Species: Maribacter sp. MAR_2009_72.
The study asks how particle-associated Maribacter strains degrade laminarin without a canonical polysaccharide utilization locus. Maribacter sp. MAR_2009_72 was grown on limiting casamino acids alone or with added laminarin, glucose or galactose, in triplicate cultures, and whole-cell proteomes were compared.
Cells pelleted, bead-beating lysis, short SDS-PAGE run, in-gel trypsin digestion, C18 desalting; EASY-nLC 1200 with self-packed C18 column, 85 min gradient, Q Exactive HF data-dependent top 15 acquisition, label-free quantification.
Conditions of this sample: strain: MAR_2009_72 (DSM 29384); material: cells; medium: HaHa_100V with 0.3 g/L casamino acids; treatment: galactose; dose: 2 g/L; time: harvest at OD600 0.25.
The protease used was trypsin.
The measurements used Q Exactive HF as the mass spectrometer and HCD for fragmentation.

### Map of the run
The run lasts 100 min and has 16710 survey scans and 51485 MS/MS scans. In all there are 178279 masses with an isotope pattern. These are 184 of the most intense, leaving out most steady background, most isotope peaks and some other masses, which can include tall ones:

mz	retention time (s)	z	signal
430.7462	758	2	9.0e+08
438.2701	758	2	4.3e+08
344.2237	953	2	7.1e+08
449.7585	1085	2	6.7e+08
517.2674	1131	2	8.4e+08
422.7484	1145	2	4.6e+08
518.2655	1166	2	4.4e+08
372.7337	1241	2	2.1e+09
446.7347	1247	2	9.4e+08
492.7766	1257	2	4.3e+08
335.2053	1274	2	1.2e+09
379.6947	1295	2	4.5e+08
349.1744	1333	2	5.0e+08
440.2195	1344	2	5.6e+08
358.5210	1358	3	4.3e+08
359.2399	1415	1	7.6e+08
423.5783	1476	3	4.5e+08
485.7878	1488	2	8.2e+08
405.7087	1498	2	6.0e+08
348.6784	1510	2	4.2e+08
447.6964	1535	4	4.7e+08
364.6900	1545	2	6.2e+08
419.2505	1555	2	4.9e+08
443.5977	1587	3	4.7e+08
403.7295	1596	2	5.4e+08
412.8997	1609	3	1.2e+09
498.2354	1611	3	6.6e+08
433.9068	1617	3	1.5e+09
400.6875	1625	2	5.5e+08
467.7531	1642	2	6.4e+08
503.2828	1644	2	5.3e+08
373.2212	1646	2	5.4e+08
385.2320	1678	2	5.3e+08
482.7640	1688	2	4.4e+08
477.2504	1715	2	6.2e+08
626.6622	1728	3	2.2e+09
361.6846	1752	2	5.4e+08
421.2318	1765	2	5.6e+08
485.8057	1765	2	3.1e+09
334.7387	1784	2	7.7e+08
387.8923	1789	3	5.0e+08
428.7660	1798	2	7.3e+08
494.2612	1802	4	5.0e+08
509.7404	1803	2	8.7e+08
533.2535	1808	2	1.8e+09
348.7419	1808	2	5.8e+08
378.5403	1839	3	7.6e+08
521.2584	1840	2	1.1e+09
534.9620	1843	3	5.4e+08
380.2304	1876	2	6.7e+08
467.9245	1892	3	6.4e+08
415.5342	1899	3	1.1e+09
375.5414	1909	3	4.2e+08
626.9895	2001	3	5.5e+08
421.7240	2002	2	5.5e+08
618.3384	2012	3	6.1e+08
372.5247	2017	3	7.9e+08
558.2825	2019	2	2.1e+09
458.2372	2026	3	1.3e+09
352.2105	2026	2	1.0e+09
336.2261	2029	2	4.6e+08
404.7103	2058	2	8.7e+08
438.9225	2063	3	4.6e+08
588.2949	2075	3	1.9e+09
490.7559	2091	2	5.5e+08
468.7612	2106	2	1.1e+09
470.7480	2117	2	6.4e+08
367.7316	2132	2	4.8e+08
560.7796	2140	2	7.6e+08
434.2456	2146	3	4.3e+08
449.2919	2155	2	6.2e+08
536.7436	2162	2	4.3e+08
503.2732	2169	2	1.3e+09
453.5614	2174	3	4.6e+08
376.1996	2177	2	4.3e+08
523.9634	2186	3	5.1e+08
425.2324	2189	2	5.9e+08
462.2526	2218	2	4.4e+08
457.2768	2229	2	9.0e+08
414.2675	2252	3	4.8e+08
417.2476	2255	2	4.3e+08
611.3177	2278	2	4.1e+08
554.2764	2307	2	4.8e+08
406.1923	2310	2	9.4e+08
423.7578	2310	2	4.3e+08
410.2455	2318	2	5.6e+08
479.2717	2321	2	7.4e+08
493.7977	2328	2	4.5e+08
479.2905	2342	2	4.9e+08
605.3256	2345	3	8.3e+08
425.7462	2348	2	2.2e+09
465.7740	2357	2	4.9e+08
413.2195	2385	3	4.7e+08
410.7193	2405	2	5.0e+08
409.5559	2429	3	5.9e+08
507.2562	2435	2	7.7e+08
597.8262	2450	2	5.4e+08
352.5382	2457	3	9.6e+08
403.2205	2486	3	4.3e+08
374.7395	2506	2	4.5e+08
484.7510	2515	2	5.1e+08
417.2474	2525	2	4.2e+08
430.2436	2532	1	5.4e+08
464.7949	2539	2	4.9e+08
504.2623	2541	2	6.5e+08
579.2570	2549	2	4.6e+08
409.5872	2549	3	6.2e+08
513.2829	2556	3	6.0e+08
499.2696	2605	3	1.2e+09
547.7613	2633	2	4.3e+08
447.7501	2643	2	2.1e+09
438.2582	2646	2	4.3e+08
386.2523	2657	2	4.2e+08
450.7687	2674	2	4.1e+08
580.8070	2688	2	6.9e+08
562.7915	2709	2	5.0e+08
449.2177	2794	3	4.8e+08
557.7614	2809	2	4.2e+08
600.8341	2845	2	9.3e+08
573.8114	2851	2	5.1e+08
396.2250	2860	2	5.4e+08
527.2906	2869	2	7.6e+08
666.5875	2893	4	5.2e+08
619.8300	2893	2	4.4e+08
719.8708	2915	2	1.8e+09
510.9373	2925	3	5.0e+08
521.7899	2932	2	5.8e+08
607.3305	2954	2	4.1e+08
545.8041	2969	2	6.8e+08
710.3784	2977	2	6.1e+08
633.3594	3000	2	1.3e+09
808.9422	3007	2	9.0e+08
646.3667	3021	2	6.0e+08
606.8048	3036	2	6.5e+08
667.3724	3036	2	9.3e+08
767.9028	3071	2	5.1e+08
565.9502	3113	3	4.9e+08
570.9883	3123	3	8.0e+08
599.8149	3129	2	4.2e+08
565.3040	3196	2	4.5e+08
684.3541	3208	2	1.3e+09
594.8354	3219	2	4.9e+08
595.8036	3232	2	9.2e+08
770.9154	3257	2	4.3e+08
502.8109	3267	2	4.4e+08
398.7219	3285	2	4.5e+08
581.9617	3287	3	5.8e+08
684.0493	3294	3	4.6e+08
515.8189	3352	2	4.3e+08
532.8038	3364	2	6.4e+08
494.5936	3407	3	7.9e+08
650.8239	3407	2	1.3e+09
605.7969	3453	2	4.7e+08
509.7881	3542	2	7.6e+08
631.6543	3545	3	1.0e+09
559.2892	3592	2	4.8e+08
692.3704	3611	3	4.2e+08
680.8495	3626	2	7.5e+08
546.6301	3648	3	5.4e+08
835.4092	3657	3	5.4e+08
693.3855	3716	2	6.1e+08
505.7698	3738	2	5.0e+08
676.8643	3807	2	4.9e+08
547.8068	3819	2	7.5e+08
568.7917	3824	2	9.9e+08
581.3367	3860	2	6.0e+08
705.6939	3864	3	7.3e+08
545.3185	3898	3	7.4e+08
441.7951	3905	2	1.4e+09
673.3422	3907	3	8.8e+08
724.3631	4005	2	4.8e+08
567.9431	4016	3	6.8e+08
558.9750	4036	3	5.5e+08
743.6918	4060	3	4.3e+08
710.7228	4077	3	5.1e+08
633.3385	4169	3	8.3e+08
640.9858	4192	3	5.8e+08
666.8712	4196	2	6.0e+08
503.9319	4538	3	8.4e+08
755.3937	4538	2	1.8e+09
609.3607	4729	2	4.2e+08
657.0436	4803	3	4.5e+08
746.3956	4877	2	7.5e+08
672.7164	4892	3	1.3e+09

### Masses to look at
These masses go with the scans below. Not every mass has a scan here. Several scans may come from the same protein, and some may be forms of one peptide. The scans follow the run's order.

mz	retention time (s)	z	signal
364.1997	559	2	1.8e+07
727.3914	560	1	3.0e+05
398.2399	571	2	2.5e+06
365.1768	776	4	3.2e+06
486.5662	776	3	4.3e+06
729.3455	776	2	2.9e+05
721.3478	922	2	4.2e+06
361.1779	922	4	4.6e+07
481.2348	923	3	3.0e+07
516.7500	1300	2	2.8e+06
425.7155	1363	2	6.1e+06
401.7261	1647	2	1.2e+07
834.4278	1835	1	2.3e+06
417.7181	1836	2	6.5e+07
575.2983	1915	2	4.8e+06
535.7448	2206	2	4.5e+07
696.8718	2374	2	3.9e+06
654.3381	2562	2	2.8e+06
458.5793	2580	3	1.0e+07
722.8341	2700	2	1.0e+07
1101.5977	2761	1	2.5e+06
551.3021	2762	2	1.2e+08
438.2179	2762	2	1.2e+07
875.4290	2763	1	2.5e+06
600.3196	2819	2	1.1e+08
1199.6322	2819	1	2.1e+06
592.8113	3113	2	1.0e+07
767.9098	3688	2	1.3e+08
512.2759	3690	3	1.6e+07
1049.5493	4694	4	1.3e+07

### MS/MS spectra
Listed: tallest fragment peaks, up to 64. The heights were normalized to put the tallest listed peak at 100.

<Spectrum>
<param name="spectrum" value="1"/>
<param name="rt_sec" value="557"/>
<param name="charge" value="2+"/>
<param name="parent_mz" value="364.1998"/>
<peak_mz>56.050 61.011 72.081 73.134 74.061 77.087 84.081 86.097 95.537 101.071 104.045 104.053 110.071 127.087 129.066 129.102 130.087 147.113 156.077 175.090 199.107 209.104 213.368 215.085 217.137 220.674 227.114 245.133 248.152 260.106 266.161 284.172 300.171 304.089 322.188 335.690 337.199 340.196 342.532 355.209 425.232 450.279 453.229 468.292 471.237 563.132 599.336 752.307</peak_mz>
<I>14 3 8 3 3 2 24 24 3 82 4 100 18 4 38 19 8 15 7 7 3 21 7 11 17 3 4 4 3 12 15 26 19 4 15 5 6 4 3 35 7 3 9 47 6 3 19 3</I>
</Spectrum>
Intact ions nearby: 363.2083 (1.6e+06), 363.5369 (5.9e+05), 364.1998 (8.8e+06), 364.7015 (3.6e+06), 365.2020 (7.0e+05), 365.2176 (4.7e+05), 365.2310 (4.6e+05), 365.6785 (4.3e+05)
Peak annotations: y1+ +K = 147.113, y2+ +H = 284.172, y3+ +A = 355.209, y4+ +L = 468.292, y5+ +M = 599.336, y5++ = 300.171, y6++ +A = 335.690, b2+ +GA = 129.066, b3+ +M = 260.106, y1-H2O+ = 129.102, y1-NH3+ = 130.087, y2-H2O+ = 266.161, y3-H2O+ = 337.199, a2+ = 101.071, internal AH = 209.104, internal ML-CO = 217.137, internal ML = 245.133, internal LAH = 322.188, internal MLAH = 453.229, imm. K-NH3 = 84.081, imm. L/I = 86.097, imm. M = 104.053, imm. H = 110.071
Proposed peptide: GAMLAHK, 99%
Protein: Dihydrolipoyl dehydrogenase (SAMN05192540_2727, A0A1H4R0V4, Maribacter dokdonensis)

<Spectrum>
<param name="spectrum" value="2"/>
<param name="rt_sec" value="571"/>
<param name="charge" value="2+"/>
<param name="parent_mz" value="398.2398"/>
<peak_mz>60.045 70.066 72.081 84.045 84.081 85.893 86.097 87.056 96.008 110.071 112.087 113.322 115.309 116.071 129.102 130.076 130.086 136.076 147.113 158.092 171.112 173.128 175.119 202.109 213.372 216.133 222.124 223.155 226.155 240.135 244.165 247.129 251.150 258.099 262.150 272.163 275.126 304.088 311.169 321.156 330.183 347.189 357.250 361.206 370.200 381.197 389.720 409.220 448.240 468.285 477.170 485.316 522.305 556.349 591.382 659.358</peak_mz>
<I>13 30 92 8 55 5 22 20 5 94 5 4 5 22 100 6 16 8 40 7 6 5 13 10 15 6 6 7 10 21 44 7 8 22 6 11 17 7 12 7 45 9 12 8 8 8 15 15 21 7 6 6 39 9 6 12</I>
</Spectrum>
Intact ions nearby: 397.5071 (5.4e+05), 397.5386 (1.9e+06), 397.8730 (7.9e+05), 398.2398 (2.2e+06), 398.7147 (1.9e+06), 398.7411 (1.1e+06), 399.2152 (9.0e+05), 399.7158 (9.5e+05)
Peak annotations: y1+ +K = 147.113, y2+ +P = 244.165, y3+ +L = 357.250, y4+ +Q = 485.316, y5+ +A = 556.349, b2+ +(-17.03)-QK = 240.135, b3+ +A = 311.169, y1-H2O+ = 129.102, y1-NH3+ = 130.086, y2-H2O+ = 226.155, y4-NH3+ = 468.285, b2-H2O+ = 222.124, a1+ = 84.045, prec-NH3++ = 389.720, imm. P = 70.066, imm. K-NH3 = 84.081, imm. L/I = 86.097
Proposed peptide: (-17.03)-QKAQLPK, 99%

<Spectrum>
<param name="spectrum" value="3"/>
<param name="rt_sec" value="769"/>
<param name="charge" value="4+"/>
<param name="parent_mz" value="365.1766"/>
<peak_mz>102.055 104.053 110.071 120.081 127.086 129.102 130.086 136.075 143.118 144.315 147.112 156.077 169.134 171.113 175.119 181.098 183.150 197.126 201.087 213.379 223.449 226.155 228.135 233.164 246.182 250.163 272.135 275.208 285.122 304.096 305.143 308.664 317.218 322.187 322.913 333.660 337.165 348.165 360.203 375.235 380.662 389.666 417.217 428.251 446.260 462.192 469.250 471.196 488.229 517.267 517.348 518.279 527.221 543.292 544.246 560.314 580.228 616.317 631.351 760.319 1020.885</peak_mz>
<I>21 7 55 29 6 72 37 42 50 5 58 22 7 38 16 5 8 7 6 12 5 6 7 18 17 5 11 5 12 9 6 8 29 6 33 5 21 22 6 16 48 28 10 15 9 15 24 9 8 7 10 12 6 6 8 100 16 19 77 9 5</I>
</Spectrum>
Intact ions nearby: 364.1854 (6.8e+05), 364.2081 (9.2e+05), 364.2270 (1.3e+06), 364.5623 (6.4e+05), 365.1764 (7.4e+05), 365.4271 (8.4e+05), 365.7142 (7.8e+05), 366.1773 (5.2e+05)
Peak annotations: y1+ +K = 147.112, y2+ +V = 246.182, y3+ +A = 317.218, y4+ +E = 446.260, b5+ = 580.228, b7++ +PT = 389.666, b8++ +Y = 471.196, y1-H2O+ = 129.102, y1-NH3+ = 130.086, y4-H2O+ = 428.251, b7-H2O+ = 760.319, b7-H2O++ = 380.662, b8-H2O++ = 462.192, imm. E = 102.055, imm. M = 104.053, imm. H = 110.071, imm. Y = 136.075
Proposed peptide: M(+15.99)SHAHPTYAEAVK, 98%
Protein: Dihydrolipoyl dehydrogenase (SAMN05192540_2727, A0A1H4R0V4, Maribacter dokdonensis)

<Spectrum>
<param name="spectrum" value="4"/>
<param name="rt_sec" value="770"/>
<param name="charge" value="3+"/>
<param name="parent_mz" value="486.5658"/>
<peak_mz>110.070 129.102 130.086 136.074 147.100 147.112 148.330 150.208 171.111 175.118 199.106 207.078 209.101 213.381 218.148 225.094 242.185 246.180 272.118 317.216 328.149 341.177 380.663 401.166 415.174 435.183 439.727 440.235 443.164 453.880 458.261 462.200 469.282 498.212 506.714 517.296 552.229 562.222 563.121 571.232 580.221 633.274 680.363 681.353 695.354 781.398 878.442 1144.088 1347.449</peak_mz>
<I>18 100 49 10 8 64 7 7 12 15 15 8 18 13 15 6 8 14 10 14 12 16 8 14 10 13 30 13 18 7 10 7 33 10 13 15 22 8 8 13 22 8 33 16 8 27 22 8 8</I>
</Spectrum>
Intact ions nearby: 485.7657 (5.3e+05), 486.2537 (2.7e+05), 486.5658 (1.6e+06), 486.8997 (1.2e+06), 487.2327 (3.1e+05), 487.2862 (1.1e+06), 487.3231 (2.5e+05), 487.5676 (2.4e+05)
The same neutral mass as scan 3, in a different charge state and at about the same time. The peaks in common include that scan's b5+, y1+, y2+ and y3+.
Peak annotations: y1+ +K = 147.112, y2+ +V = 246.180, y3+ +A = 317.216, y5+ +AE = 517.296, y6+ +Y = 680.363, y7+ +T = 781.398, y8+ +P = 878.442, y8++ = 439.727, b4+ = 443.164, b5+ +H = 580.221, b9++ = 506.714, b10++ +E = 571.232, y1-H2O+ = 129.102, y1-NH3+ = 130.086, b5-H2O+ = 562.222, b7-H2O++ = 380.663, b8-H2O++ = 462.200, a2+ = 207.078, a4+ = 415.174, a5+ = 552.229, internal AV = 171.111, internal PT = 199.106, internal HA = 209.101, internal SH = 225.094, internal YAEA = 435.183, imm. H = 110.070, imm. Y = 136.074
Proposed peptide: M(+15.99)SHAHPTYAEAVK, 99%
Protein: Dihydrolipoyl dehydrogenase (SAMN05192540_2727, A0A1H4R0V4, Maribacter dokdonensis)

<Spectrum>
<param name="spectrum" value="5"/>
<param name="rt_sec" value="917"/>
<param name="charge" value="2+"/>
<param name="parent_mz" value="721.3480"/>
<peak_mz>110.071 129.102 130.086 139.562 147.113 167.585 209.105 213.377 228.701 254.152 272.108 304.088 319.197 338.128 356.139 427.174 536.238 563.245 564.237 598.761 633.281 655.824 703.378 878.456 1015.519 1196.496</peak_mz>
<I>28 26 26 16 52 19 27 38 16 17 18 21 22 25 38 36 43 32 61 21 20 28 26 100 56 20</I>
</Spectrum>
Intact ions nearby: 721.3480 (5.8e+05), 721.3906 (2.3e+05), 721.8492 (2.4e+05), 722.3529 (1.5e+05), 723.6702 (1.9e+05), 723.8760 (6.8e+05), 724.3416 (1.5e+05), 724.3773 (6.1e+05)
Relative to scan 4, the neutral mass is about 15.99 Da lighter. Shared peaks include scan 4's y1+ and y8+. Shifted by that mass, divided by the ion's charge: that scan's b4+ to 427.174, b5+ to 564.237, b10++ to 563.245.
Peak annotations: y1+ +K = 147.113, y8+ = 878.456, y9+ +H = 1015.519, y12++ +SHA = 655.824, b3+ +MSH = 356.139, b4+ +A = 427.174, b5+ +H = 564.237, b10++ = 563.245, b11+ +A = 1196.496, b11++ = 598.761, y1-H2O+ = 129.102, y1-NH3+ = 130.086, b3-H2O+ = 338.128, a5+ = 536.238, internal HA = 209.105, imm. H = 110.071
Proposed peptide: MSHAHPTYAEAVK, 99%
Protein: Dihydrolipoyl dehydrogenase (SAMN05192540_2727, A0A1H4R0V4, Maribacter dokdonensis)

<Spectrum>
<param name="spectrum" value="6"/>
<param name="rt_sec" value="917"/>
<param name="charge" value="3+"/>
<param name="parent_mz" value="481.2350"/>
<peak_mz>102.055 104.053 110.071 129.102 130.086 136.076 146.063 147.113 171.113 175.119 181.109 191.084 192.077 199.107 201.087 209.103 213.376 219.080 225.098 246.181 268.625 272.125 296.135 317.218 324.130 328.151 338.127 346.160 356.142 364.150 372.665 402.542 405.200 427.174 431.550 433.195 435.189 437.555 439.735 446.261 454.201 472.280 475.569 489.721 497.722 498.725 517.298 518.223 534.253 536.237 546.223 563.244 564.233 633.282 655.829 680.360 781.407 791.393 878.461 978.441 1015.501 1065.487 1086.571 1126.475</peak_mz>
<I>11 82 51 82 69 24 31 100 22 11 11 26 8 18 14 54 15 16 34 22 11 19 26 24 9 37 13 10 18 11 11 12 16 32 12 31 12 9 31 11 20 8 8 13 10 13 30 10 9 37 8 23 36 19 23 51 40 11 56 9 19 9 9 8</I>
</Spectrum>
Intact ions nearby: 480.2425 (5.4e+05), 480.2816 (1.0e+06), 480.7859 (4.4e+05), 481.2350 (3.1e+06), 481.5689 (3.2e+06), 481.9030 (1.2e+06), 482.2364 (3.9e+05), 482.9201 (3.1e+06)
Same neutral mass as scan 5, at another charge and at about the same time. The peaks in common include that scan's b3+, b4+, b5+, b10++, y1+, y8+ and y12++.
Peak annotations: y1+ +K = 147.113, y2+ +V = 246.181, y3+ +A = 317.218, y4+ +E = 446.261, y5+ +A = 517.298, y6+ +Y = 680.360, y7+ +T = 781.407, y8+ +P = 878.461, y8++ = 439.735, y10+ +AH = 1086.571, y12++ +SH = 655.829, y12+++ = 437.555, b2+ +MS = 219.080, b3+ +H = 356.142, b4+ +A = 427.174, b5+ +H = 564.233, b9++ = 498.725, b10++ +E = 563.244, y1-H2O+ = 129.102, y1-NH3+ = 130.086, b3-H2O+ = 338.127, b5-H2O+ = 546.223, b7-H2O++ = 372.665, b8-H2O++ = 454.201, b9-H2O++ = 489.721, a2+ = 191.084, a5+ = 536.237, internal AV = 171.113, internal HA-CO = 181.109, internal PT = 199.107, internal AE = 201.087, internal HA = 209.103, internal SH = 225.098, internal AEA = 272.125, internal SHA = 296.135, internal HAH = 346.160, internal YAE = 364.150, internal SHAH = 433.195, internal YAEA = 435.189, imm. E = 102.055, imm. M = 104.053, imm. H = 110.071, imm. Y = 136.076
Proposed peptide: MSHAHPTYAEAVK, 99%
Protein: Dihydrolipoyl dehydrogenase (SAMN05192540_2727, A0A1H4R0V4, Maribacter dokdonensis)

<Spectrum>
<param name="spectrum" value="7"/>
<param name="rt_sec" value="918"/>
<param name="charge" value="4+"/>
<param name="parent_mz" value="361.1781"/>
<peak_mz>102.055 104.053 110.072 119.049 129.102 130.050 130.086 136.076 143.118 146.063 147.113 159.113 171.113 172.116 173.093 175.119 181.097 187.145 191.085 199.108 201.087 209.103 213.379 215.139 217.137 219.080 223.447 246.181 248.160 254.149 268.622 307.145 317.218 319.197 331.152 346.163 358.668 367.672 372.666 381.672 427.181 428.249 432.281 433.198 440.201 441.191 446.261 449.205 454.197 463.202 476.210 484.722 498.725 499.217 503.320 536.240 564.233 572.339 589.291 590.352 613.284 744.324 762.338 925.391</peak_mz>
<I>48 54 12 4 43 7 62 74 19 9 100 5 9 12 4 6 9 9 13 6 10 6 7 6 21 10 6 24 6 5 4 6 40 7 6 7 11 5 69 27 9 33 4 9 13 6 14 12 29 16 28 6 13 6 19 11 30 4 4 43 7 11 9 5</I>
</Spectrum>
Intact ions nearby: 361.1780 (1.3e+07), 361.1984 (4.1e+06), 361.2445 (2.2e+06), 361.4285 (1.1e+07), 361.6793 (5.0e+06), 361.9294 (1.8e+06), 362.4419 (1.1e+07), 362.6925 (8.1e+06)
The same neutral mass as scan 6, at another charge and at about the same time. Shared peaks include scan 6's b2+, b5+, b9++, y1+, y2+, y3+ and y4+.
Peak annotations: y1+ +K = 147.113, y2+ +V = 246.181, y3+ +A = 317.218, y3++ = 159.113, y4+ +E = 446.261, b2+ +MS = 219.080, b5+ +HAH = 564.233, b7+ +PT = 762.338, b7++ = 381.672, b8+ +Y = 925.391, b8++ = 463.202, b9++ +A = 498.725, y1-H2O+ = 129.102, y1-NH3+ = 130.086, y4-H2O+ = 428.249, b7-H2O+ = 744.324, b7-H2O++ = 372.666, b8-H2O++ = 454.197, a2+ = 191.085, a5+ = 536.240, internal AV-CO = 143.118, internal AV = 171.113, internal AE-CO = 173.093, internal PT-H2O = 181.097, internal PT = 199.108, internal AE = 201.087, internal HA = 209.103, internal HAH = 346.163, imm. E = 102.055, imm. M = 104.053, imm. H = 110.072, imm. Y = 136.076
Proposed peptide: MSHAHPTYAEAVK, 99%
Protein: Dihydrolipoyl dehydrogenase (SAMN05192540_2727, A0A1H4R0V4, Maribacter dokdonensis)
Further peaks fit a co-eluting peptide: MSAIATK, charge 2, m/z 361.20; its peaks: y2+ = 248.160, y3+ = 319.197, y4+ = 432.281, y5+ = 503.320, y6+ = 590.352

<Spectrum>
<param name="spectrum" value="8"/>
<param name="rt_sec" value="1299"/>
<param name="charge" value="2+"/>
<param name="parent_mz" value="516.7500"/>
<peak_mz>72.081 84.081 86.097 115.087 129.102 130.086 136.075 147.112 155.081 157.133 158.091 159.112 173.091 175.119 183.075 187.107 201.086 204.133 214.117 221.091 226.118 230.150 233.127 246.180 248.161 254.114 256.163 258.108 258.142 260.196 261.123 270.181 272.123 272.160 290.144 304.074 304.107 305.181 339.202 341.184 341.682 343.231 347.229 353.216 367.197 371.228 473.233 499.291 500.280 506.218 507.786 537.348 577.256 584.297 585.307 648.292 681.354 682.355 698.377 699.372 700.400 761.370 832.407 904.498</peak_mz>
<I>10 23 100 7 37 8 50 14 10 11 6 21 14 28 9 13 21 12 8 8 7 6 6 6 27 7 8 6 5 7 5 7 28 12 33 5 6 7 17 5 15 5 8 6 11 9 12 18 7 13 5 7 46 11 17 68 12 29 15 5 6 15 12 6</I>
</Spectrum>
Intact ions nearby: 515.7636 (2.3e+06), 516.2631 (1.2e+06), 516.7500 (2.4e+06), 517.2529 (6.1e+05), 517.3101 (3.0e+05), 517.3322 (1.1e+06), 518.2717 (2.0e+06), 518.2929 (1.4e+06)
Peak annotations: y1+ +R = 175.119, y2+ +D = 290.144, y4+ +TD = 506.218, y5+ +A = 577.256, y6+ +A = 648.292, y7+ +L = 761.370, y8+ +A = 832.407, b2+ +EA = 201.086, b3+ +A = 272.123, y1-NH3+ = 158.091, b2-H2O+ = 183.075, b3-H2O+ = 254.114, b4-H2O+ = 367.197, a2+ = 173.091, internal AAL = 256.163, imm. L/I = 86.097
Proposed peptide: EAALAATDDR, 99%
Protein: Dihydrolipoyl dehydrogenase (SAMN05192540_2727, A0A1H4R0V4, Maribacter dokdonensis)

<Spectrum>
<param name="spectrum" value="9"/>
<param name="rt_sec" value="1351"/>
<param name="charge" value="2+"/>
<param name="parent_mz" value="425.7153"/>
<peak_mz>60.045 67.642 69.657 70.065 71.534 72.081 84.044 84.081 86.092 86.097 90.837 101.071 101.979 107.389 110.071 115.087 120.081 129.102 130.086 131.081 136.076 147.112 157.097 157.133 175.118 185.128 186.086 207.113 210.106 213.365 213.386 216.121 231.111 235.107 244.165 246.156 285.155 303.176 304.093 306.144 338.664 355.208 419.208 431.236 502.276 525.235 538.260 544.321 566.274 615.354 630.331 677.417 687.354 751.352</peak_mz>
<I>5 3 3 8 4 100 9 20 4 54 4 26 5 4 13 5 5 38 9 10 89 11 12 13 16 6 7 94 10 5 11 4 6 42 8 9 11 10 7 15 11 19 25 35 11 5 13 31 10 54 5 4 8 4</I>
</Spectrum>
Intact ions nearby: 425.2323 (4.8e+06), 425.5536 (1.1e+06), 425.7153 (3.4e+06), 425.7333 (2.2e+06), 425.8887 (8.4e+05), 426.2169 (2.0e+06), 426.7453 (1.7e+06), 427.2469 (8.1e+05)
Peak annotations: y1+ +R = 175.118, y3+ +PM(+15.99) = 419.208, y4+ +F = 566.274, y6+ +GQ = 751.352, b2+ +VG = 157.097, b3+ +Q = 285.155, y3-CH4SO+ = 355.208, y4-CH4SO+ = 502.276, y5-CH4SO+ = 630.331, y6-CH4SO+ = 687.354, a2+ = 129.102, imm. P = 70.065, imm. V = 72.081, imm. Q-NH3 = 84.044, imm. Q = 101.071, imm. F = 120.081
Proposed peptide: VGQFPM(+15.99)R, 98%
Protein: Dihydrolipoyl dehydrogenase (SAMN05192540_2727, A0A1H4R0V4, Maribacter dokdonensis)
Further peaks fit a co-eluting peptide: AYAIQAGR, charge 2, m/z 425.23; its peaks: b2+ = 235.107, y3+ = 303.176, b3+ = 306.144, y4+ = 431.236, y5+ = 544.321, y6+ = 615.354

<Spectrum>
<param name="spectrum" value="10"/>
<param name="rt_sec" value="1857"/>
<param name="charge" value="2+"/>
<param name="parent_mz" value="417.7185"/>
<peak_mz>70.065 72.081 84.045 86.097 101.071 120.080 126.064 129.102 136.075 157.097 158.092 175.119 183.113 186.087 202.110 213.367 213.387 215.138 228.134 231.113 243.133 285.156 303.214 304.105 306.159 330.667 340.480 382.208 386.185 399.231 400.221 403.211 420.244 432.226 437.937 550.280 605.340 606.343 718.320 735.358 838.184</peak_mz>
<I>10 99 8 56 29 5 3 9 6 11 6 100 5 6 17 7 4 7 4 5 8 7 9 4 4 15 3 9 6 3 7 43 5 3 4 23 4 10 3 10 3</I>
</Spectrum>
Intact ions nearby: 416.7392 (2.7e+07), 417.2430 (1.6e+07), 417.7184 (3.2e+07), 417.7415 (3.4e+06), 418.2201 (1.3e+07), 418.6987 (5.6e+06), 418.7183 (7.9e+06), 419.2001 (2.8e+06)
Compared with scan 9, the neutral mass is about 15.99 Da lighter. Recurring here: that scan's b2+, b3+ and y1+. Shifted by that mass: scan 9's y3+ to 403.211, y4+ to 550.280, y6+ to 735.358.
Peak annotations: y1+ +R = 175.119, y2+ +M = 306.159, y3+ +P = 403.211, y4+ +F = 550.280, y6+ +GQ = 735.358, b2+ +VG = 157.097, b3+ +Q = 285.156, b4+ +F = 432.226, y1-NH3+ = 158.092, y3-NH3+ = 386.185, a2+ = 129.102, internal GQ = 186.087, imm. P = 70.065, imm. V = 72.081, imm. Q-NH3 = 84.045, imm. Q = 101.071, imm. F = 120.080
Proposed peptide: VGQFPMR, 99%
Protein: Dihydrolipoyl dehydrogenase (SAMN05192540_2727, A0A1H4R0V4, Maribacter dokdonensis)

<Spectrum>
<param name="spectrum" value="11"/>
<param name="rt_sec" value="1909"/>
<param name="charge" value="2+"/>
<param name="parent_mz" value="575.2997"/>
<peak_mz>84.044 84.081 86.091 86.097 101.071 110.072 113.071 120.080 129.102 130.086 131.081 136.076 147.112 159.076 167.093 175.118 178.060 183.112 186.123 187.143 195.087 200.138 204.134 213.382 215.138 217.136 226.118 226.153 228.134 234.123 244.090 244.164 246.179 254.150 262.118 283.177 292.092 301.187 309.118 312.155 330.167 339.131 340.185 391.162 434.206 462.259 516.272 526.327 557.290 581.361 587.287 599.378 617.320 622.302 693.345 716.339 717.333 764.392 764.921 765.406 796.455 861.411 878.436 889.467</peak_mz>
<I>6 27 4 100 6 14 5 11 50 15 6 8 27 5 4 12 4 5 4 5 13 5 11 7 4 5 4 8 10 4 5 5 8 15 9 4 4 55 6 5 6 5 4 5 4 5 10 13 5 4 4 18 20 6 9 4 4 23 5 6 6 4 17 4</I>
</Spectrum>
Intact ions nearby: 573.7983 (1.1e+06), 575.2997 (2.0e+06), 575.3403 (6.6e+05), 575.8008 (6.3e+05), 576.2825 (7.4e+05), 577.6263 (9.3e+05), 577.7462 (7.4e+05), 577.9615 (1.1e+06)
Peak annotations: y1+ +K = 147.112, y2+ +G = 204.134, y3+ +P = 301.187, y5+ +SQ = 516.272, y6+ +T = 617.320, y7+ +F = 764.392, y8+ +N = 878.436, b2+ +GT = 159.076, y1-H2O+ = 129.102, y1-NH3+ = 130.086, y2-H2O+ = 186.123, y3-H2O+ = 283.177, y8-NH3+ = 861.411, b3-H2O+ = 254.150, a2+ = 131.081, a3+ = 244.164, internal TI-CO = 187.143, internal IN-CO = 200.138, internal TI = 215.138, internal QP = 226.118, internal IN = 228.134, internal NF-CO = 234.123, internal NF = 262.118, imm. Q-NH3 = 84.044, imm. K-NH3 = 84.081, imm. L/I = 86.097, imm. Q = 101.071, imm. F = 120.080
Proposed peptide: GTINFTSQPGK, 99%

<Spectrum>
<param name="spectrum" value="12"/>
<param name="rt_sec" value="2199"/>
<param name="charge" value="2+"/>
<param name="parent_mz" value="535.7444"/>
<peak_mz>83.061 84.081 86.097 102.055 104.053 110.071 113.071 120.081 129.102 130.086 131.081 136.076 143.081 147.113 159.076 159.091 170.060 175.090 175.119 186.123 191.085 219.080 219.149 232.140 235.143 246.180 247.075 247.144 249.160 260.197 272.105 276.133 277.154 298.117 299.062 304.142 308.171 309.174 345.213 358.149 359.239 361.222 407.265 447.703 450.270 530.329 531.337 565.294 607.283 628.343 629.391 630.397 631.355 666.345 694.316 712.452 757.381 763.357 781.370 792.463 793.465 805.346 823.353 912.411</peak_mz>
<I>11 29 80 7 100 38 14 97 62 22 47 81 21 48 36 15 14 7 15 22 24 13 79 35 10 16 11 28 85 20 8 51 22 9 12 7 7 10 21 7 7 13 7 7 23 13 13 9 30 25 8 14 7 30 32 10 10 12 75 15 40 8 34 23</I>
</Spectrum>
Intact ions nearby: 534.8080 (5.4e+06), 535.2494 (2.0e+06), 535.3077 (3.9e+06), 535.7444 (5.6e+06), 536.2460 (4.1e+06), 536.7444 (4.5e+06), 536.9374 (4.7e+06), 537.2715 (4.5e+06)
Peak annotations: y1+ +K = 147.113, y2+ +V = 246.180, y4+ +GF = 450.270, y5+ +D = 565.294, y6+ +T = 666.345, y7+ +D = 781.370, y8+ +M = 912.411, b2+ +AS = 159.076, y1-H2O+ = 129.102, y1-NH3+ = 130.086, y7-H2O+ = 763.357, y8-H2O++ = 447.703, b3-H2O+ = 272.105, a2+ = 131.081, imm. K-NH3 = 84.081, imm. M = 104.053, imm. F = 120.081
Proposed peptide: ASMDTDGFVK, 99%
Protein: Dihydrolipoyl dehydrogenase (SAMN05192540_2727, A0A1H4R0V4, Maribacter dokdonensis)

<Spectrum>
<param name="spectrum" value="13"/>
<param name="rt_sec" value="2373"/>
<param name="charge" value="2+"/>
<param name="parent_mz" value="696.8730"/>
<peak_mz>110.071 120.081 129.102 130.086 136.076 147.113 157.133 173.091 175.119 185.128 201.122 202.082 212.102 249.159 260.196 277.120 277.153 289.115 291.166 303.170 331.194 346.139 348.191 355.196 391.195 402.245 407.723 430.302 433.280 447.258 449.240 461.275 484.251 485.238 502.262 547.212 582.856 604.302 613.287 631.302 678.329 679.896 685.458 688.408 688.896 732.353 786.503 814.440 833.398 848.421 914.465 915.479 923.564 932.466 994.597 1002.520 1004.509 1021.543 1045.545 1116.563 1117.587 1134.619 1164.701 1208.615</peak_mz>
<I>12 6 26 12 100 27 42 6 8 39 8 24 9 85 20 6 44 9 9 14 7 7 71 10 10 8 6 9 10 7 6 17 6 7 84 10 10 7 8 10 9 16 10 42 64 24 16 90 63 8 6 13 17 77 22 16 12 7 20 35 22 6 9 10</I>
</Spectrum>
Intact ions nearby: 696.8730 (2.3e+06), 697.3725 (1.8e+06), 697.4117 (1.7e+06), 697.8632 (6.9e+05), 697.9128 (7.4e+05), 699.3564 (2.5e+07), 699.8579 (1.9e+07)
Peak annotations: y1+ +K = 147.113, y3+ +SG = 291.166, y5+ +PN = 502.262, y6+ +E = 631.302, y7+ +T = 732.353, y8+ +T = 833.398, y9+ +V = 932.466, y10+ +I = 1045.545, y11+ +Y = 1208.615, b2+ +AI = 185.128, b3+ +Y = 348.191, b4+ +I = 461.275, y1-H2O+ = 129.102, y1-NH3+ = 130.086, y5-H2O+ = 484.251, y5-NH3+ = 485.238, y6-H2O+ = 613.287, a2+ = 157.133, a4+ = 433.280, internal VT = 201.122, internal NS = 202.082, internal PN = 212.102, internal IY-CO = 249.159, internal IY = 277.153, imm. Y = 136.076
Proposed peptide: AIYIVTTEPNSGK, 99%
Protein: Phosphate acetyltransferase (SAMN05192545_0796, A0ABY0U5T1, Maribacter dokdonensis)

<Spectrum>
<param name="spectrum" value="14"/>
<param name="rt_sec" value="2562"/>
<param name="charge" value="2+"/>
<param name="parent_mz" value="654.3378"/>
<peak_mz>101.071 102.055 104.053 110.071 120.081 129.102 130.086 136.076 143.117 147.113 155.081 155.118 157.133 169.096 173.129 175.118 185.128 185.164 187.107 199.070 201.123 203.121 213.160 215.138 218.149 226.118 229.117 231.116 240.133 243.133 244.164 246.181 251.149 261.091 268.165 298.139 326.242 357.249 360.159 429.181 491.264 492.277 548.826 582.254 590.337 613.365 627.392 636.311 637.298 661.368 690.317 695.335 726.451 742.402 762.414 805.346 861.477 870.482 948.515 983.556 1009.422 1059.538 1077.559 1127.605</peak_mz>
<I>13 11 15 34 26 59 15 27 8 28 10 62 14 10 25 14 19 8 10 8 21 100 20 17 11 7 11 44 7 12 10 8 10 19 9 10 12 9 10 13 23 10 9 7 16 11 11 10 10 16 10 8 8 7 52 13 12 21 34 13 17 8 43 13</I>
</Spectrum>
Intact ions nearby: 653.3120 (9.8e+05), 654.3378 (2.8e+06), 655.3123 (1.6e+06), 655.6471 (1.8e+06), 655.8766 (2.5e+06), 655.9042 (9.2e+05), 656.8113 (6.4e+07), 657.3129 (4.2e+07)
Peak annotations: y1+ +K = 147.113, y2+ +V = 246.181, y4+ +NM = 491.264, y5+ +V = 590.337, y6+ +A = 661.368, y7+ +T = 762.414, y8+ +V = 861.477, y9+ +S = 948.515, y10+ +E = 1077.559, b2+ +VM = 231.116, b3+ +E = 360.159, y1-H2O+ = 129.102, y1-NH3+ = 130.086, b4-H2O+ = 429.181, a2+ = 203.121, imm. E = 102.055, imm. M = 104.053
Proposed peptide: VMESVTAVNMVK, 99%

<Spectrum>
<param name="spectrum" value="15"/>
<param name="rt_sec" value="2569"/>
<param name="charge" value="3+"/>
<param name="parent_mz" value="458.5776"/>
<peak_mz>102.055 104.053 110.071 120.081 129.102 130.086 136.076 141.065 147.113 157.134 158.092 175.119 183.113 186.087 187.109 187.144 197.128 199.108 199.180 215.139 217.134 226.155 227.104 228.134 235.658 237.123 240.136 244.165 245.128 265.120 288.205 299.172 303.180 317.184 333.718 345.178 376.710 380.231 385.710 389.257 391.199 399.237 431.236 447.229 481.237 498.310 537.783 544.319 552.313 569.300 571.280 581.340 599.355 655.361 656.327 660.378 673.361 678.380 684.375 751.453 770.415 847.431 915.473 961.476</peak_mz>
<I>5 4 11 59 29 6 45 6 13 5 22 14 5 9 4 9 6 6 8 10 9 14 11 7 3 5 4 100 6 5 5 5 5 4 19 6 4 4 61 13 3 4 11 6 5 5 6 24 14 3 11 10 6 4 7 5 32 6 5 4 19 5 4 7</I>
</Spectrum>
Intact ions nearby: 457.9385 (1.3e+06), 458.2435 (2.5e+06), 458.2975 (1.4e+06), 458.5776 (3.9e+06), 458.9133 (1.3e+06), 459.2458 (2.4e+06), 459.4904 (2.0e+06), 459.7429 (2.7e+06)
Peak annotations: y1+ +K = 147.113, y5+ = 571.280, y6+ +I = 684.375, y7+ +Y = 847.431, y8+ +N = 961.476, y8++ = 481.237, y9++ +L = 537.783, b2+ +NA = 186.087, b3+ +I = 299.172, y1-H2O+ = 129.102, y1-NH3+ = 130.086, y2-NH3+ = 187.109, a2+ = 158.092, imm. E = 102.055, imm. H = 110.071, imm. Y = 136.076
Proposed peptide: NAILNYIHETGK picked at isotope +1, 95%

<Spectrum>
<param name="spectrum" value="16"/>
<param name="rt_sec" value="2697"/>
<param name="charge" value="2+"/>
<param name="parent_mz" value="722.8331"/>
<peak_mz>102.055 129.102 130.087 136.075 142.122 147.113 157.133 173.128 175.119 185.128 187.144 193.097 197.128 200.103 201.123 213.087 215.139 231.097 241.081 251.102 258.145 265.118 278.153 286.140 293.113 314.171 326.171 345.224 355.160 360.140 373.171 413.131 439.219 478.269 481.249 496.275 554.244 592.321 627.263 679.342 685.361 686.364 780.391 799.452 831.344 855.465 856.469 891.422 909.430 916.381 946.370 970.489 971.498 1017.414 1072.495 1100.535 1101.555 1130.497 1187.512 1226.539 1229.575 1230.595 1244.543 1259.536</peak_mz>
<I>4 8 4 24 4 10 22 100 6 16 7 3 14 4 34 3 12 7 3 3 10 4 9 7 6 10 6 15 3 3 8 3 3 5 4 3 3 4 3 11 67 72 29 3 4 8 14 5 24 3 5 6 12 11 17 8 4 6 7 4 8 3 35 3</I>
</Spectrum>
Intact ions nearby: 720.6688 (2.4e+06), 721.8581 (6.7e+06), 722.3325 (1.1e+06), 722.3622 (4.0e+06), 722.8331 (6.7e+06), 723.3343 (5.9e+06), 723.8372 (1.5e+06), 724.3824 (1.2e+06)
Peak annotations: y1+ +K = 147.113, y2+ +M = 278.153, y4+ +SI = 478.269, y6+ +SN = 679.342, y7+ +T = 780.391, y8+ +E = 909.430, y9+ +Y = 1072.495, y10+ +D = 1187.512, y11+ +G = 1244.543, b2+ +SL = 201.123, b3+ +G = 258.145, b4+ +D = 373.171, y1-H2O+ = 129.102, y1-NH3+ = 130.087, y8-H2O+ = 891.422, y11-H2O+ = 1226.539, b4-H2O+ = 355.160, a2+ = 173.128, internal ET-H2O = 213.087, internal ET = 231.097, internal YE-CO = 265.118, internal LGD = 286.140, internal YE = 293.113, imm. E = 102.055, imm. Y = 136.075
Proposed peptide: SLGDYETSNSIMK, 99%
Further peaks fit a co-eluting peptide: LTEEDGLPAGDLGR, charge 2, m/z 721.86; its peaks: y1+ = 175.119, b2+ = 215.139, y3+ = 345.224, y7+ = 685.361, y9+ = 855.465, y10+ = 970.489

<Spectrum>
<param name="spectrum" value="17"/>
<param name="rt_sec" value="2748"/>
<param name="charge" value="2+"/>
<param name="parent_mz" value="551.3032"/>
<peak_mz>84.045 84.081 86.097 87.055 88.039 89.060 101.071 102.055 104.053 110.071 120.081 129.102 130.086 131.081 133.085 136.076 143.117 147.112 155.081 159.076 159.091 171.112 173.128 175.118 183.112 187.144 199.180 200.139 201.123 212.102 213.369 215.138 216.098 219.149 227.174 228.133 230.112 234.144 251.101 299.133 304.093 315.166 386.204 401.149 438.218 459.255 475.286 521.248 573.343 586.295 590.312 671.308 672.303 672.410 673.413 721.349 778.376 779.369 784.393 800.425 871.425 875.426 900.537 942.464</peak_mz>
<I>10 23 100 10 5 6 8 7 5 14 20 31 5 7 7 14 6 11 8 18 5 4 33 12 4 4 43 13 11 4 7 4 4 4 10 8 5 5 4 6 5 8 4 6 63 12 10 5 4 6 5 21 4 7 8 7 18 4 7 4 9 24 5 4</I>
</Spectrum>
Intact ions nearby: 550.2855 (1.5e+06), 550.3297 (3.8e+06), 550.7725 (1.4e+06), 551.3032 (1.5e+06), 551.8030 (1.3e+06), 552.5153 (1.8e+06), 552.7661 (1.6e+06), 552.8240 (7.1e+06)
Peak annotations: y1+ +K = 147.112, y2+ +S = 234.144, y5+ +GAL = 475.286, y6+ +D = 590.312, y7+ +M = 721.349, y8+ +G = 778.376, y9+ +P = 875.426, y9++ = 438.218, b2+ +II = 227.174, y1-H2O+ = 129.102, y1-NH3+ = 130.086, a2+ = 199.180, internal PG = 155.081, internal LS-CO = 173.128, internal LS-H2O = 183.112, internal LS = 201.123, internal GMD = 304.093, internal PGMD = 401.149, imm. K-NH3 = 84.081, imm. L/I = 86.097, imm. D = 88.039, imm. M = 104.053
Proposed peptide: IIPGMDGALSK, 99%
Protein: Dihydrolipoyl dehydrogenase (SAMN05192540_2727, A0A1H4R0V4, Maribacter dokdonensis)

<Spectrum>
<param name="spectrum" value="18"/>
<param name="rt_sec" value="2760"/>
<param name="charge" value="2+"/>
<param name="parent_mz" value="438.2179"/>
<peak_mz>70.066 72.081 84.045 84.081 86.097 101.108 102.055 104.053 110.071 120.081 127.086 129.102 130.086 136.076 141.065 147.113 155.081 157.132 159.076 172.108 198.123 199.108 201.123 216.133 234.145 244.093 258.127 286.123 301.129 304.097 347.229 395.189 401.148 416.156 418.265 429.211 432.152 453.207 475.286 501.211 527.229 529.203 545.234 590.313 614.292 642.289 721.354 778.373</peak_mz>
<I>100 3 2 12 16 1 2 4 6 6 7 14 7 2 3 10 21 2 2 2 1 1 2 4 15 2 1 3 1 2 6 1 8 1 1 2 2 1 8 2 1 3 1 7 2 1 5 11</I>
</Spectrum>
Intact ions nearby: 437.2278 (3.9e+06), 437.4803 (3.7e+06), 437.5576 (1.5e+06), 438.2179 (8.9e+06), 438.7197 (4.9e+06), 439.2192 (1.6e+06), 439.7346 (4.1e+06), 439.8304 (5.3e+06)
Against scan 17, this peptide measures about 226.17 Da lighter. The two peak together, so the shorter may have broken off the longer in the ion source. The peaks in common include scan 17's y1+, y2+, y5+, y6+, y7+ and y8+.
Peak annotations: y1+ +K = 147.113, y2+ +S = 234.145, y3+ +L = 347.229, y4+ +A = 418.265, y5+ +G = 475.286, y6+ +D = 590.313, y7+ +M = 721.354, y8+ +G = 778.373, b2+ +PG = 155.081, b3+ +M = 286.123, b4+ +D = 401.148, b6+ +GA = 529.203, b7+ +L = 642.289, y1-H2O+ = 129.102, y1-NH3+ = 130.086, y2-H2O+ = 216.133, y4-NH3++ = 201.123, a2+ = 127.086, a3+ = 258.127, a6+ = 501.211, a7+ = 614.292, prec-H2O++ = 429.211, internal DGA = 244.093, internal GMD = 304.097, imm. P = 70.066, imm. K-NH3 = 84.081, imm. L/I = 86.097, imm. K = 101.108, imm. M = 104.053
Proposed peptide: PGMDGALSK, 99%
Protein: Dihydrolipoyl dehydrogenase (SAMN05192540_2727, A0A1H4R0V4, Maribacter dokdonensis)

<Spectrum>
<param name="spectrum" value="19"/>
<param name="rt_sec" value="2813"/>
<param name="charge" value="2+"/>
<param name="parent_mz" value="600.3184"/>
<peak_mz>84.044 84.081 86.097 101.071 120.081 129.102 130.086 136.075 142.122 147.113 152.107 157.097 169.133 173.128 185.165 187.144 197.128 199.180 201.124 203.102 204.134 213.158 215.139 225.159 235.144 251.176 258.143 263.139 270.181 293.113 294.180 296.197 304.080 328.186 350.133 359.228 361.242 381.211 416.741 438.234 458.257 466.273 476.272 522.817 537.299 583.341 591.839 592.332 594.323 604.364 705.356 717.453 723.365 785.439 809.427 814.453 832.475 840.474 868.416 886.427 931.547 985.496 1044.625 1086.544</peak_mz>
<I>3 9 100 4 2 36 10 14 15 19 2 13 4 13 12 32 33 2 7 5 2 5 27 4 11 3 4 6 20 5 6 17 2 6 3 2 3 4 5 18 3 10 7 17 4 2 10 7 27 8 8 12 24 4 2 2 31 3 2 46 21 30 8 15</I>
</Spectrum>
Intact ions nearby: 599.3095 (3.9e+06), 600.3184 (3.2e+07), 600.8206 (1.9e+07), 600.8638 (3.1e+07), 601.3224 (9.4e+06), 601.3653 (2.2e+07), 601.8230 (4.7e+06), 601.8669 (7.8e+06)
Peak annotations: y1+ +K = 147.113, y2+ +F = 294.180, y3+ +S = 381.211, y4+ +G = 438.234, y5+ +V = 537.299, y6+ +G = 594.323, y7+ +E = 723.365, y8+ +Y = 886.427, y9+ +V = 985.496, y10+ +T = 1086.544, b2+ +IT = 215.139, y1-H2O+ = 129.102, y1-NH3+ = 130.086, y7-H2O+ = 705.356, y8-H2O+ = 868.416, b2-H2O+ = 197.128, b3-H2O+ = 296.197, a2+ = 187.144, internal TV-CO = 173.128, internal TV = 201.124, internal VY-CO = 235.144, internal VY = 263.139, internal YE = 293.113, internal YEG = 350.133, imm. E-H2O = 84.044, imm. K-NH3 = 84.081, imm. L/I = 86.097, imm. F = 120.081, imm. Y = 136.075
Proposed peptide: ITVYEGVGSFK, 99%
Protein: Dihydrolipoyl dehydrogenase (SAMN05192540_2727, A0A1H4R0V4, Maribacter dokdonensis)
Further peaks fit a co-eluting peptide: GVLVDIKDTIK, charge 2, m/z 600.86; its peaks: b2+ = 157.097, b3+ = 270.181, y3+ = 361.242, y4+ = 476.272, y5+ = 604.364, y6+ = 717.453, y7+ = 832.475, b8+ = 840.474, y8+ = 931.547, y9+ = 1044.625

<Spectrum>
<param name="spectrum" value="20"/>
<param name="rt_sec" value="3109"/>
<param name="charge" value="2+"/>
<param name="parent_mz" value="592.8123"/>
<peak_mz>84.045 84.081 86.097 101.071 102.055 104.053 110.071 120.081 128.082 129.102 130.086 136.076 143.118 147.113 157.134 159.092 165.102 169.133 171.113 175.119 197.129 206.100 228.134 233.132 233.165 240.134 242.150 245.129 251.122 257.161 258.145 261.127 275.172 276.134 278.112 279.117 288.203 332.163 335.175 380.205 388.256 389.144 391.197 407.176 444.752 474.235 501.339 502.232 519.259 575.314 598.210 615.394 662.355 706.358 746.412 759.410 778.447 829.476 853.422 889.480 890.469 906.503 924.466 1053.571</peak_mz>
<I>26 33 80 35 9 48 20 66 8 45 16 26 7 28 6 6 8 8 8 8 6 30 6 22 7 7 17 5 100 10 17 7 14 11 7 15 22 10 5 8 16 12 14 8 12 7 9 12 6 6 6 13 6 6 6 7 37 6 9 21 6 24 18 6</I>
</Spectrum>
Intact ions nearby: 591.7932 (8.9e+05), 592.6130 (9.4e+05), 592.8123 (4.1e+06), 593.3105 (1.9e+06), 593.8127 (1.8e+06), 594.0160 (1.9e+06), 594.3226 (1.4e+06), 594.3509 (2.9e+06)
Peak annotations: y1+ +K = 147.113, y2+ +Q = 275.172, y3+ +L = 388.256, y4+ +L = 501.339, y6+ +YN = 778.447, y7+ +Q = 906.503, y8+ +F = 1053.571, b2+ +MF = 279.117, b3+ +Q = 407.176, y1-H2O+ = 129.102, y1-NH3+ = 130.086, y2-H2O+ = 257.161, y2-NH3+ = 258.145, y7-NH3+ = 889.480, a2+ = 251.122, internal NL = 228.134, internal LQ = 242.150, internal FQ = 276.134, internal YN = 278.112, internal YNL = 391.197, internal QYNL = 519.259, imm. Q-NH3 = 84.045, imm. K-NH3 = 84.081, imm. L/I = 86.097, imm. Q = 101.071, imm. M = 104.053, imm. F = 120.081, imm. Y = 136.076
Proposed peptide: MFQYNLLQK, 99%
Protein: Phosphate acetyltransferase (SAMN05192545_0796, A0ABY0U5T1, Maribacter dokdonensis)

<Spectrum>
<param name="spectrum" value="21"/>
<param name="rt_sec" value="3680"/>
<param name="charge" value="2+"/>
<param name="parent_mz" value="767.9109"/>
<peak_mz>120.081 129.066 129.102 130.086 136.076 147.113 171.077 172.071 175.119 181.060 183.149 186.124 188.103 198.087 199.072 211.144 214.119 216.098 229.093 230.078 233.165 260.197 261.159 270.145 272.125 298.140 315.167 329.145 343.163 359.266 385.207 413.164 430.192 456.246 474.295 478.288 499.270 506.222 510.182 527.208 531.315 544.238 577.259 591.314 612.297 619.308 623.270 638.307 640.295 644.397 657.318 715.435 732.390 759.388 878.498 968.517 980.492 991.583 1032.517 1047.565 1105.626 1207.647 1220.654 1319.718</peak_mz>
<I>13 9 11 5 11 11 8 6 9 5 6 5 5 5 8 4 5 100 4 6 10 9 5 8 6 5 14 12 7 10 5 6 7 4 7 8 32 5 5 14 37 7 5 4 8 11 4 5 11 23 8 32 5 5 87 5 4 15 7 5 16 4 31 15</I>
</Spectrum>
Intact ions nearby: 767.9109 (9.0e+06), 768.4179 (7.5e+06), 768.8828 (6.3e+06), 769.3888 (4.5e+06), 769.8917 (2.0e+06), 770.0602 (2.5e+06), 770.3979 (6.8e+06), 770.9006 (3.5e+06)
Peak annotations: y1+ +K = 147.113, y2+ +I = 260.197, y3+ +V = 359.266, y4+ +D = 474.295, y5+ +G = 531.315, y6+ +I = 644.397, y7+ +A = 715.435, y8+ +Y = 878.498, y9+ +I = 991.583, y10+ +N = 1105.626, y11+ +D = 1220.654, y12+ +V = 1319.718, b2+ +TN = 216.098, b3+ +V = 315.167, b4+ +D = 430.192, b5+ +N = 544.238, b6+ +I = 657.318, y1-H2O+ = 129.102, y1-NH3+ = 130.086, b2-H2O+ = 198.087, b2-NH3+ = 199.072, b3-NH3+ = 298.140, b4-NH3+ = 413.164, b5-NH3+ = 527.208, b6-NH3+ = 640.295, a2+ = 188.103, internal NV-CO = 186.124, internal NV = 214.119, internal DN = 230.078, internal GDV = 272.125, internal NVD = 329.145, internal DNI = 343.163, internal IGDV = 385.207, internal DNIY = 506.222, imm. Y = 136.076
Proposed peptide: TNVDNIYAIGDVIK, 99%
Protein: Dihydrolipoyl dehydrogenase (SAMN05192540_2727, A0A1H4R0V4, Maribacter dokdonensis)

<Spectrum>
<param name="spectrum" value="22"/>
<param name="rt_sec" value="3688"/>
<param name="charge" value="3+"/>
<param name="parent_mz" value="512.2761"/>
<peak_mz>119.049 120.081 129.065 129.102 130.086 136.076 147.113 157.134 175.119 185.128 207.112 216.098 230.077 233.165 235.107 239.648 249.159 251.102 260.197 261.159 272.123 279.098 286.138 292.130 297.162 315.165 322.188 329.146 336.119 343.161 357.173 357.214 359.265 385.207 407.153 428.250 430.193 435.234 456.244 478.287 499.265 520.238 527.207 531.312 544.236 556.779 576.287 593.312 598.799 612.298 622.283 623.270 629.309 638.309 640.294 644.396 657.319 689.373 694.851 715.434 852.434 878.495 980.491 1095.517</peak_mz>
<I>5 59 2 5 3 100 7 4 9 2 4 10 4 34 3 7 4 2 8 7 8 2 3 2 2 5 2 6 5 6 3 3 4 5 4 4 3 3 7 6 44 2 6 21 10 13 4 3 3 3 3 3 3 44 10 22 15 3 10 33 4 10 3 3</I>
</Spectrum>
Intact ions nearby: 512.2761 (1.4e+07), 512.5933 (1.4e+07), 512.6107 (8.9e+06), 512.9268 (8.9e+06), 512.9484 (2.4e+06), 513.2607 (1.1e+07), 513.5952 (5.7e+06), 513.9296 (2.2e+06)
Same neutral mass as scan 21, in a different charge state and at about the same time. The peaks in common include scan 21's b6+, y1+, y2+, y3+, y5+, y6+, y7+ and y8+.
Peak annotations: y1+ +K = 147.113, y2+ +I = 260.197, y3+ +V = 359.265, y5+ +GD = 531.312, y6+ +I = 644.396, y7+ +A = 715.434, y8+ +Y = 878.495, b2+ +TN = 216.098, b3+ +V = 315.165, b4+ +D = 430.193, b5+ +N = 544.236, b6+ +I = 657.319, y1-H2O+ = 129.102, y1-NH3+ = 130.086, b5-NH3+ = 527.207, b6-NH3+ = 640.294, internal AI-CO = 157.134, internal AI = 185.128, internal YA-CO = 207.112, internal DN = 230.077, internal YA = 235.107, internal GDV = 272.123, internal IGD = 286.138, internal NVD = 329.146, internal DNI = 343.161, internal AIGD = 357.173, internal IGDV = 385.207, imm. Y = 136.076
Proposed peptide: TNVDNIYAIGDVIK, 99%
Protein: Dihydrolipoyl dehydrogenase (SAMN05192540_2727, A0A1H4R0V4, Maribacter dokdonensis)

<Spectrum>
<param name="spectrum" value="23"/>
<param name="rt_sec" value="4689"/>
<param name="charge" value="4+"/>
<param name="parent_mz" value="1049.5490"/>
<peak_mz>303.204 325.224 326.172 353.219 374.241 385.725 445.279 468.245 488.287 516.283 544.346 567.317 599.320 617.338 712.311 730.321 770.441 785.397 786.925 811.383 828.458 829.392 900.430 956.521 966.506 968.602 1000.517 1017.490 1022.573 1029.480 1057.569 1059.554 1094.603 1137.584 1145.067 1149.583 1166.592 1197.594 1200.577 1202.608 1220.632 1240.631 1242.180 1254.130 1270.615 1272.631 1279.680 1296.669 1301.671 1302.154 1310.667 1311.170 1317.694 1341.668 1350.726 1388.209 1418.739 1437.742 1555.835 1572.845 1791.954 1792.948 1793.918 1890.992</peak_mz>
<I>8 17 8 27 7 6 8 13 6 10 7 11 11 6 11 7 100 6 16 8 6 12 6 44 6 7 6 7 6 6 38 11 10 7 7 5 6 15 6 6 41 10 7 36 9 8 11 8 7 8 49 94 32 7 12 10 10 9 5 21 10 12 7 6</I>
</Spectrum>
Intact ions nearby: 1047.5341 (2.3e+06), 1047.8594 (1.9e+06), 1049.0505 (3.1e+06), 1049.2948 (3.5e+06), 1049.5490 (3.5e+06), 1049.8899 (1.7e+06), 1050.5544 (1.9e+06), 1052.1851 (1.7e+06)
Peak annotations: y3+ +VGK = 303.204, y4+ +A = 374.241, y5+ +A = 445.279, y6+ +V = 544.346, y8+ +PE = 770.441, y8++ = 385.725, y9+ +W = 956.521, y10+ +T = 1057.569, y11+ +Y = 1220.632, y15+ = 1572.845, y15++ = 786.925, b7+ = 730.321, b8+ +V = 829.392, b9+ +A = 900.430, b10+ +E = 1029.480, b12+ +QL = 1270.615, b13+ +A = 1341.668, b22++ = 1197.594, b23++ +L = 1254.130, b24++ +I = 1310.667, y11-H2O+ = 1202.608, y15-NH3+ = 1555.835, b7-H2O+ = 712.311, b8-H2O+ = 811.383, b24-NH3++ = 1302.154, internal PEV = 326.172, internal PGVV = 353.219, internal PEVAA = 468.245, internal PGVVY = 516.283, internal PEVAAV = 567.317, b24++ 13C = 1311.170
Proposed peptide: AEEEGTLVAEQLAGQKPHIDYNLIPGVVYTWPEVAAVGK picked at isotope +3, 75%; else AEEEGTLVAEQIAGQKPHIDYNLIPGVVYTWPEVAAVGK picked at isotope +3, 15%
These differ only by I and L, which have the same mass.
Protein: Dihydrolipoyl dehydrogenase (SAMN05192540_2727, A0A1H4R0V4, Maribacter dokdonensis)

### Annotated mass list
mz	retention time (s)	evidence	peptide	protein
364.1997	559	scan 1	GAMLAHK	Dihydrolipoyl dehydrogenase (A0A1H4R0V4)
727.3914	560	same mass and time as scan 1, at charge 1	GAMLAHK	Dihydrolipoyl dehydrogenase (A0A1H4R0V4)
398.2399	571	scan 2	(-17.03)-QKAQLPK	-
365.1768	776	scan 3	M(+15.99)SHAHPTYAEAVK	Dihydrolipoyl dehydrogenase (A0A1H4R0V4)
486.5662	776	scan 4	M(+15.99)SHAHPTYAEAVK	Dihydrolipoyl dehydrogenase (A0A1H4R0V4)
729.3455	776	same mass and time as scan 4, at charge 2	M(+15.99)SHAHPTYAEAVK	Dihydrolipoyl dehydrogenase (A0A1H4R0V4)
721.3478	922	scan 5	MSHAHPTYAEAVK	Dihydrolipoyl dehydrogenase (A0A1H4R0V4)
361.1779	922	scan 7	MSHAHPTYAEAVK	Dihydrolipoyl dehydrogenase (A0A1H4R0V4)
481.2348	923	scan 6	MSHAHPTYAEAVK	Dihydrolipoyl dehydrogenase (A0A1H4R0V4)
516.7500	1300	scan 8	EAALAATDDR	Dihydrolipoyl dehydrogenase (A0A1H4R0V4)
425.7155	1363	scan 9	VGQFPM(+15.99)R	Dihydrolipoyl dehydrogenase (A0A1H4R0V4)
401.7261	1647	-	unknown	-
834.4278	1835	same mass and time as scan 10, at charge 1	VGQFPMR	Dihydrolipoyl dehydrogenase (A0A1H4R0V4)
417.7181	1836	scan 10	VGQFPMR	Dihydrolipoyl dehydrogenase (A0A1H4R0V4)
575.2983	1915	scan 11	GTINFTSQPGK	-
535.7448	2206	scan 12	ASMDTDGFVK	Dihydrolipoyl dehydrogenase (A0A1H4R0V4)
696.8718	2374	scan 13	AIYIVTTEPNSGK	Phosphate acetyltransferase (A0ABY0U5T1)
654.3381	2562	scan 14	VMESVTAVNMVK	-
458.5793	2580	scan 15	NAILNYIHETGK picked at isotope +1	-
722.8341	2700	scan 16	SLGDYETSNSIMK	-
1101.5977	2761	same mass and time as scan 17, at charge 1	IIPGMDGALSK	Dihydrolipoyl dehydrogenase (A0A1H4R0V4)
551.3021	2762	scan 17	IIPGMDGALSK	Dihydrolipoyl dehydrogenase (A0A1H4R0V4)
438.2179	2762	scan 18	PGMDGALSK	Dihydrolipoyl dehydrogenase (A0A1H4R0V4)
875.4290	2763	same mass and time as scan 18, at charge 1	PGMDGALSK	Dihydrolipoyl dehydrogenase (A0A1H4R0V4)
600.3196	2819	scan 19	ITVYEGVGSFK	Dihydrolipoyl dehydrogenase (A0A1H4R0V4)
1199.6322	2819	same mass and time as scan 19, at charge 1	ITVYEGVGSFK	Dihydrolipoyl dehydrogenase (A0A1H4R0V4)
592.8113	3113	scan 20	MFQYNLLQK	Phosphate acetyltransferase (A0ABY0U5T1)
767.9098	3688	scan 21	TNVDNIYAIGDVIK	Dihydrolipoyl dehydrogenase (A0A1H4R0V4)
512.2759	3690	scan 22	TNVDNIYAIGDVIK	Dihydrolipoyl dehydrogenase (A0A1H4R0V4)
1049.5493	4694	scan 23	AEEEGTLVAEQLAGQKPHIDYNLIPGVVYTWPEVAAVGK picked at isotope +3 (I or L uncertain)	Dihydrolipoyl dehydrogenase (A0A1H4R0V4)

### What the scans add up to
- Scans 1, 3, 4, 5, 6, 7, 8, 9, 10, 12, 17, 18, 19, 21, 22 and 23: 10 peptides of Dihydrolipoyl dehydrogenase (SAMN05192540_2727, A0A1H4R0V4, Maribacter dokdonensis). These scans cover residues 109-119, 210-220, 304-363, 377-383, 390-399 and 442-464 of its 468 residues.
- Scans 13 and 20: 2 peptides of Phosphate acetyltransferase (SAMN05192545_0796, A0ABY0U5T1, Maribacter dokdonensis). These scans cover residues 4-16 and 372-380 of its 697 residues.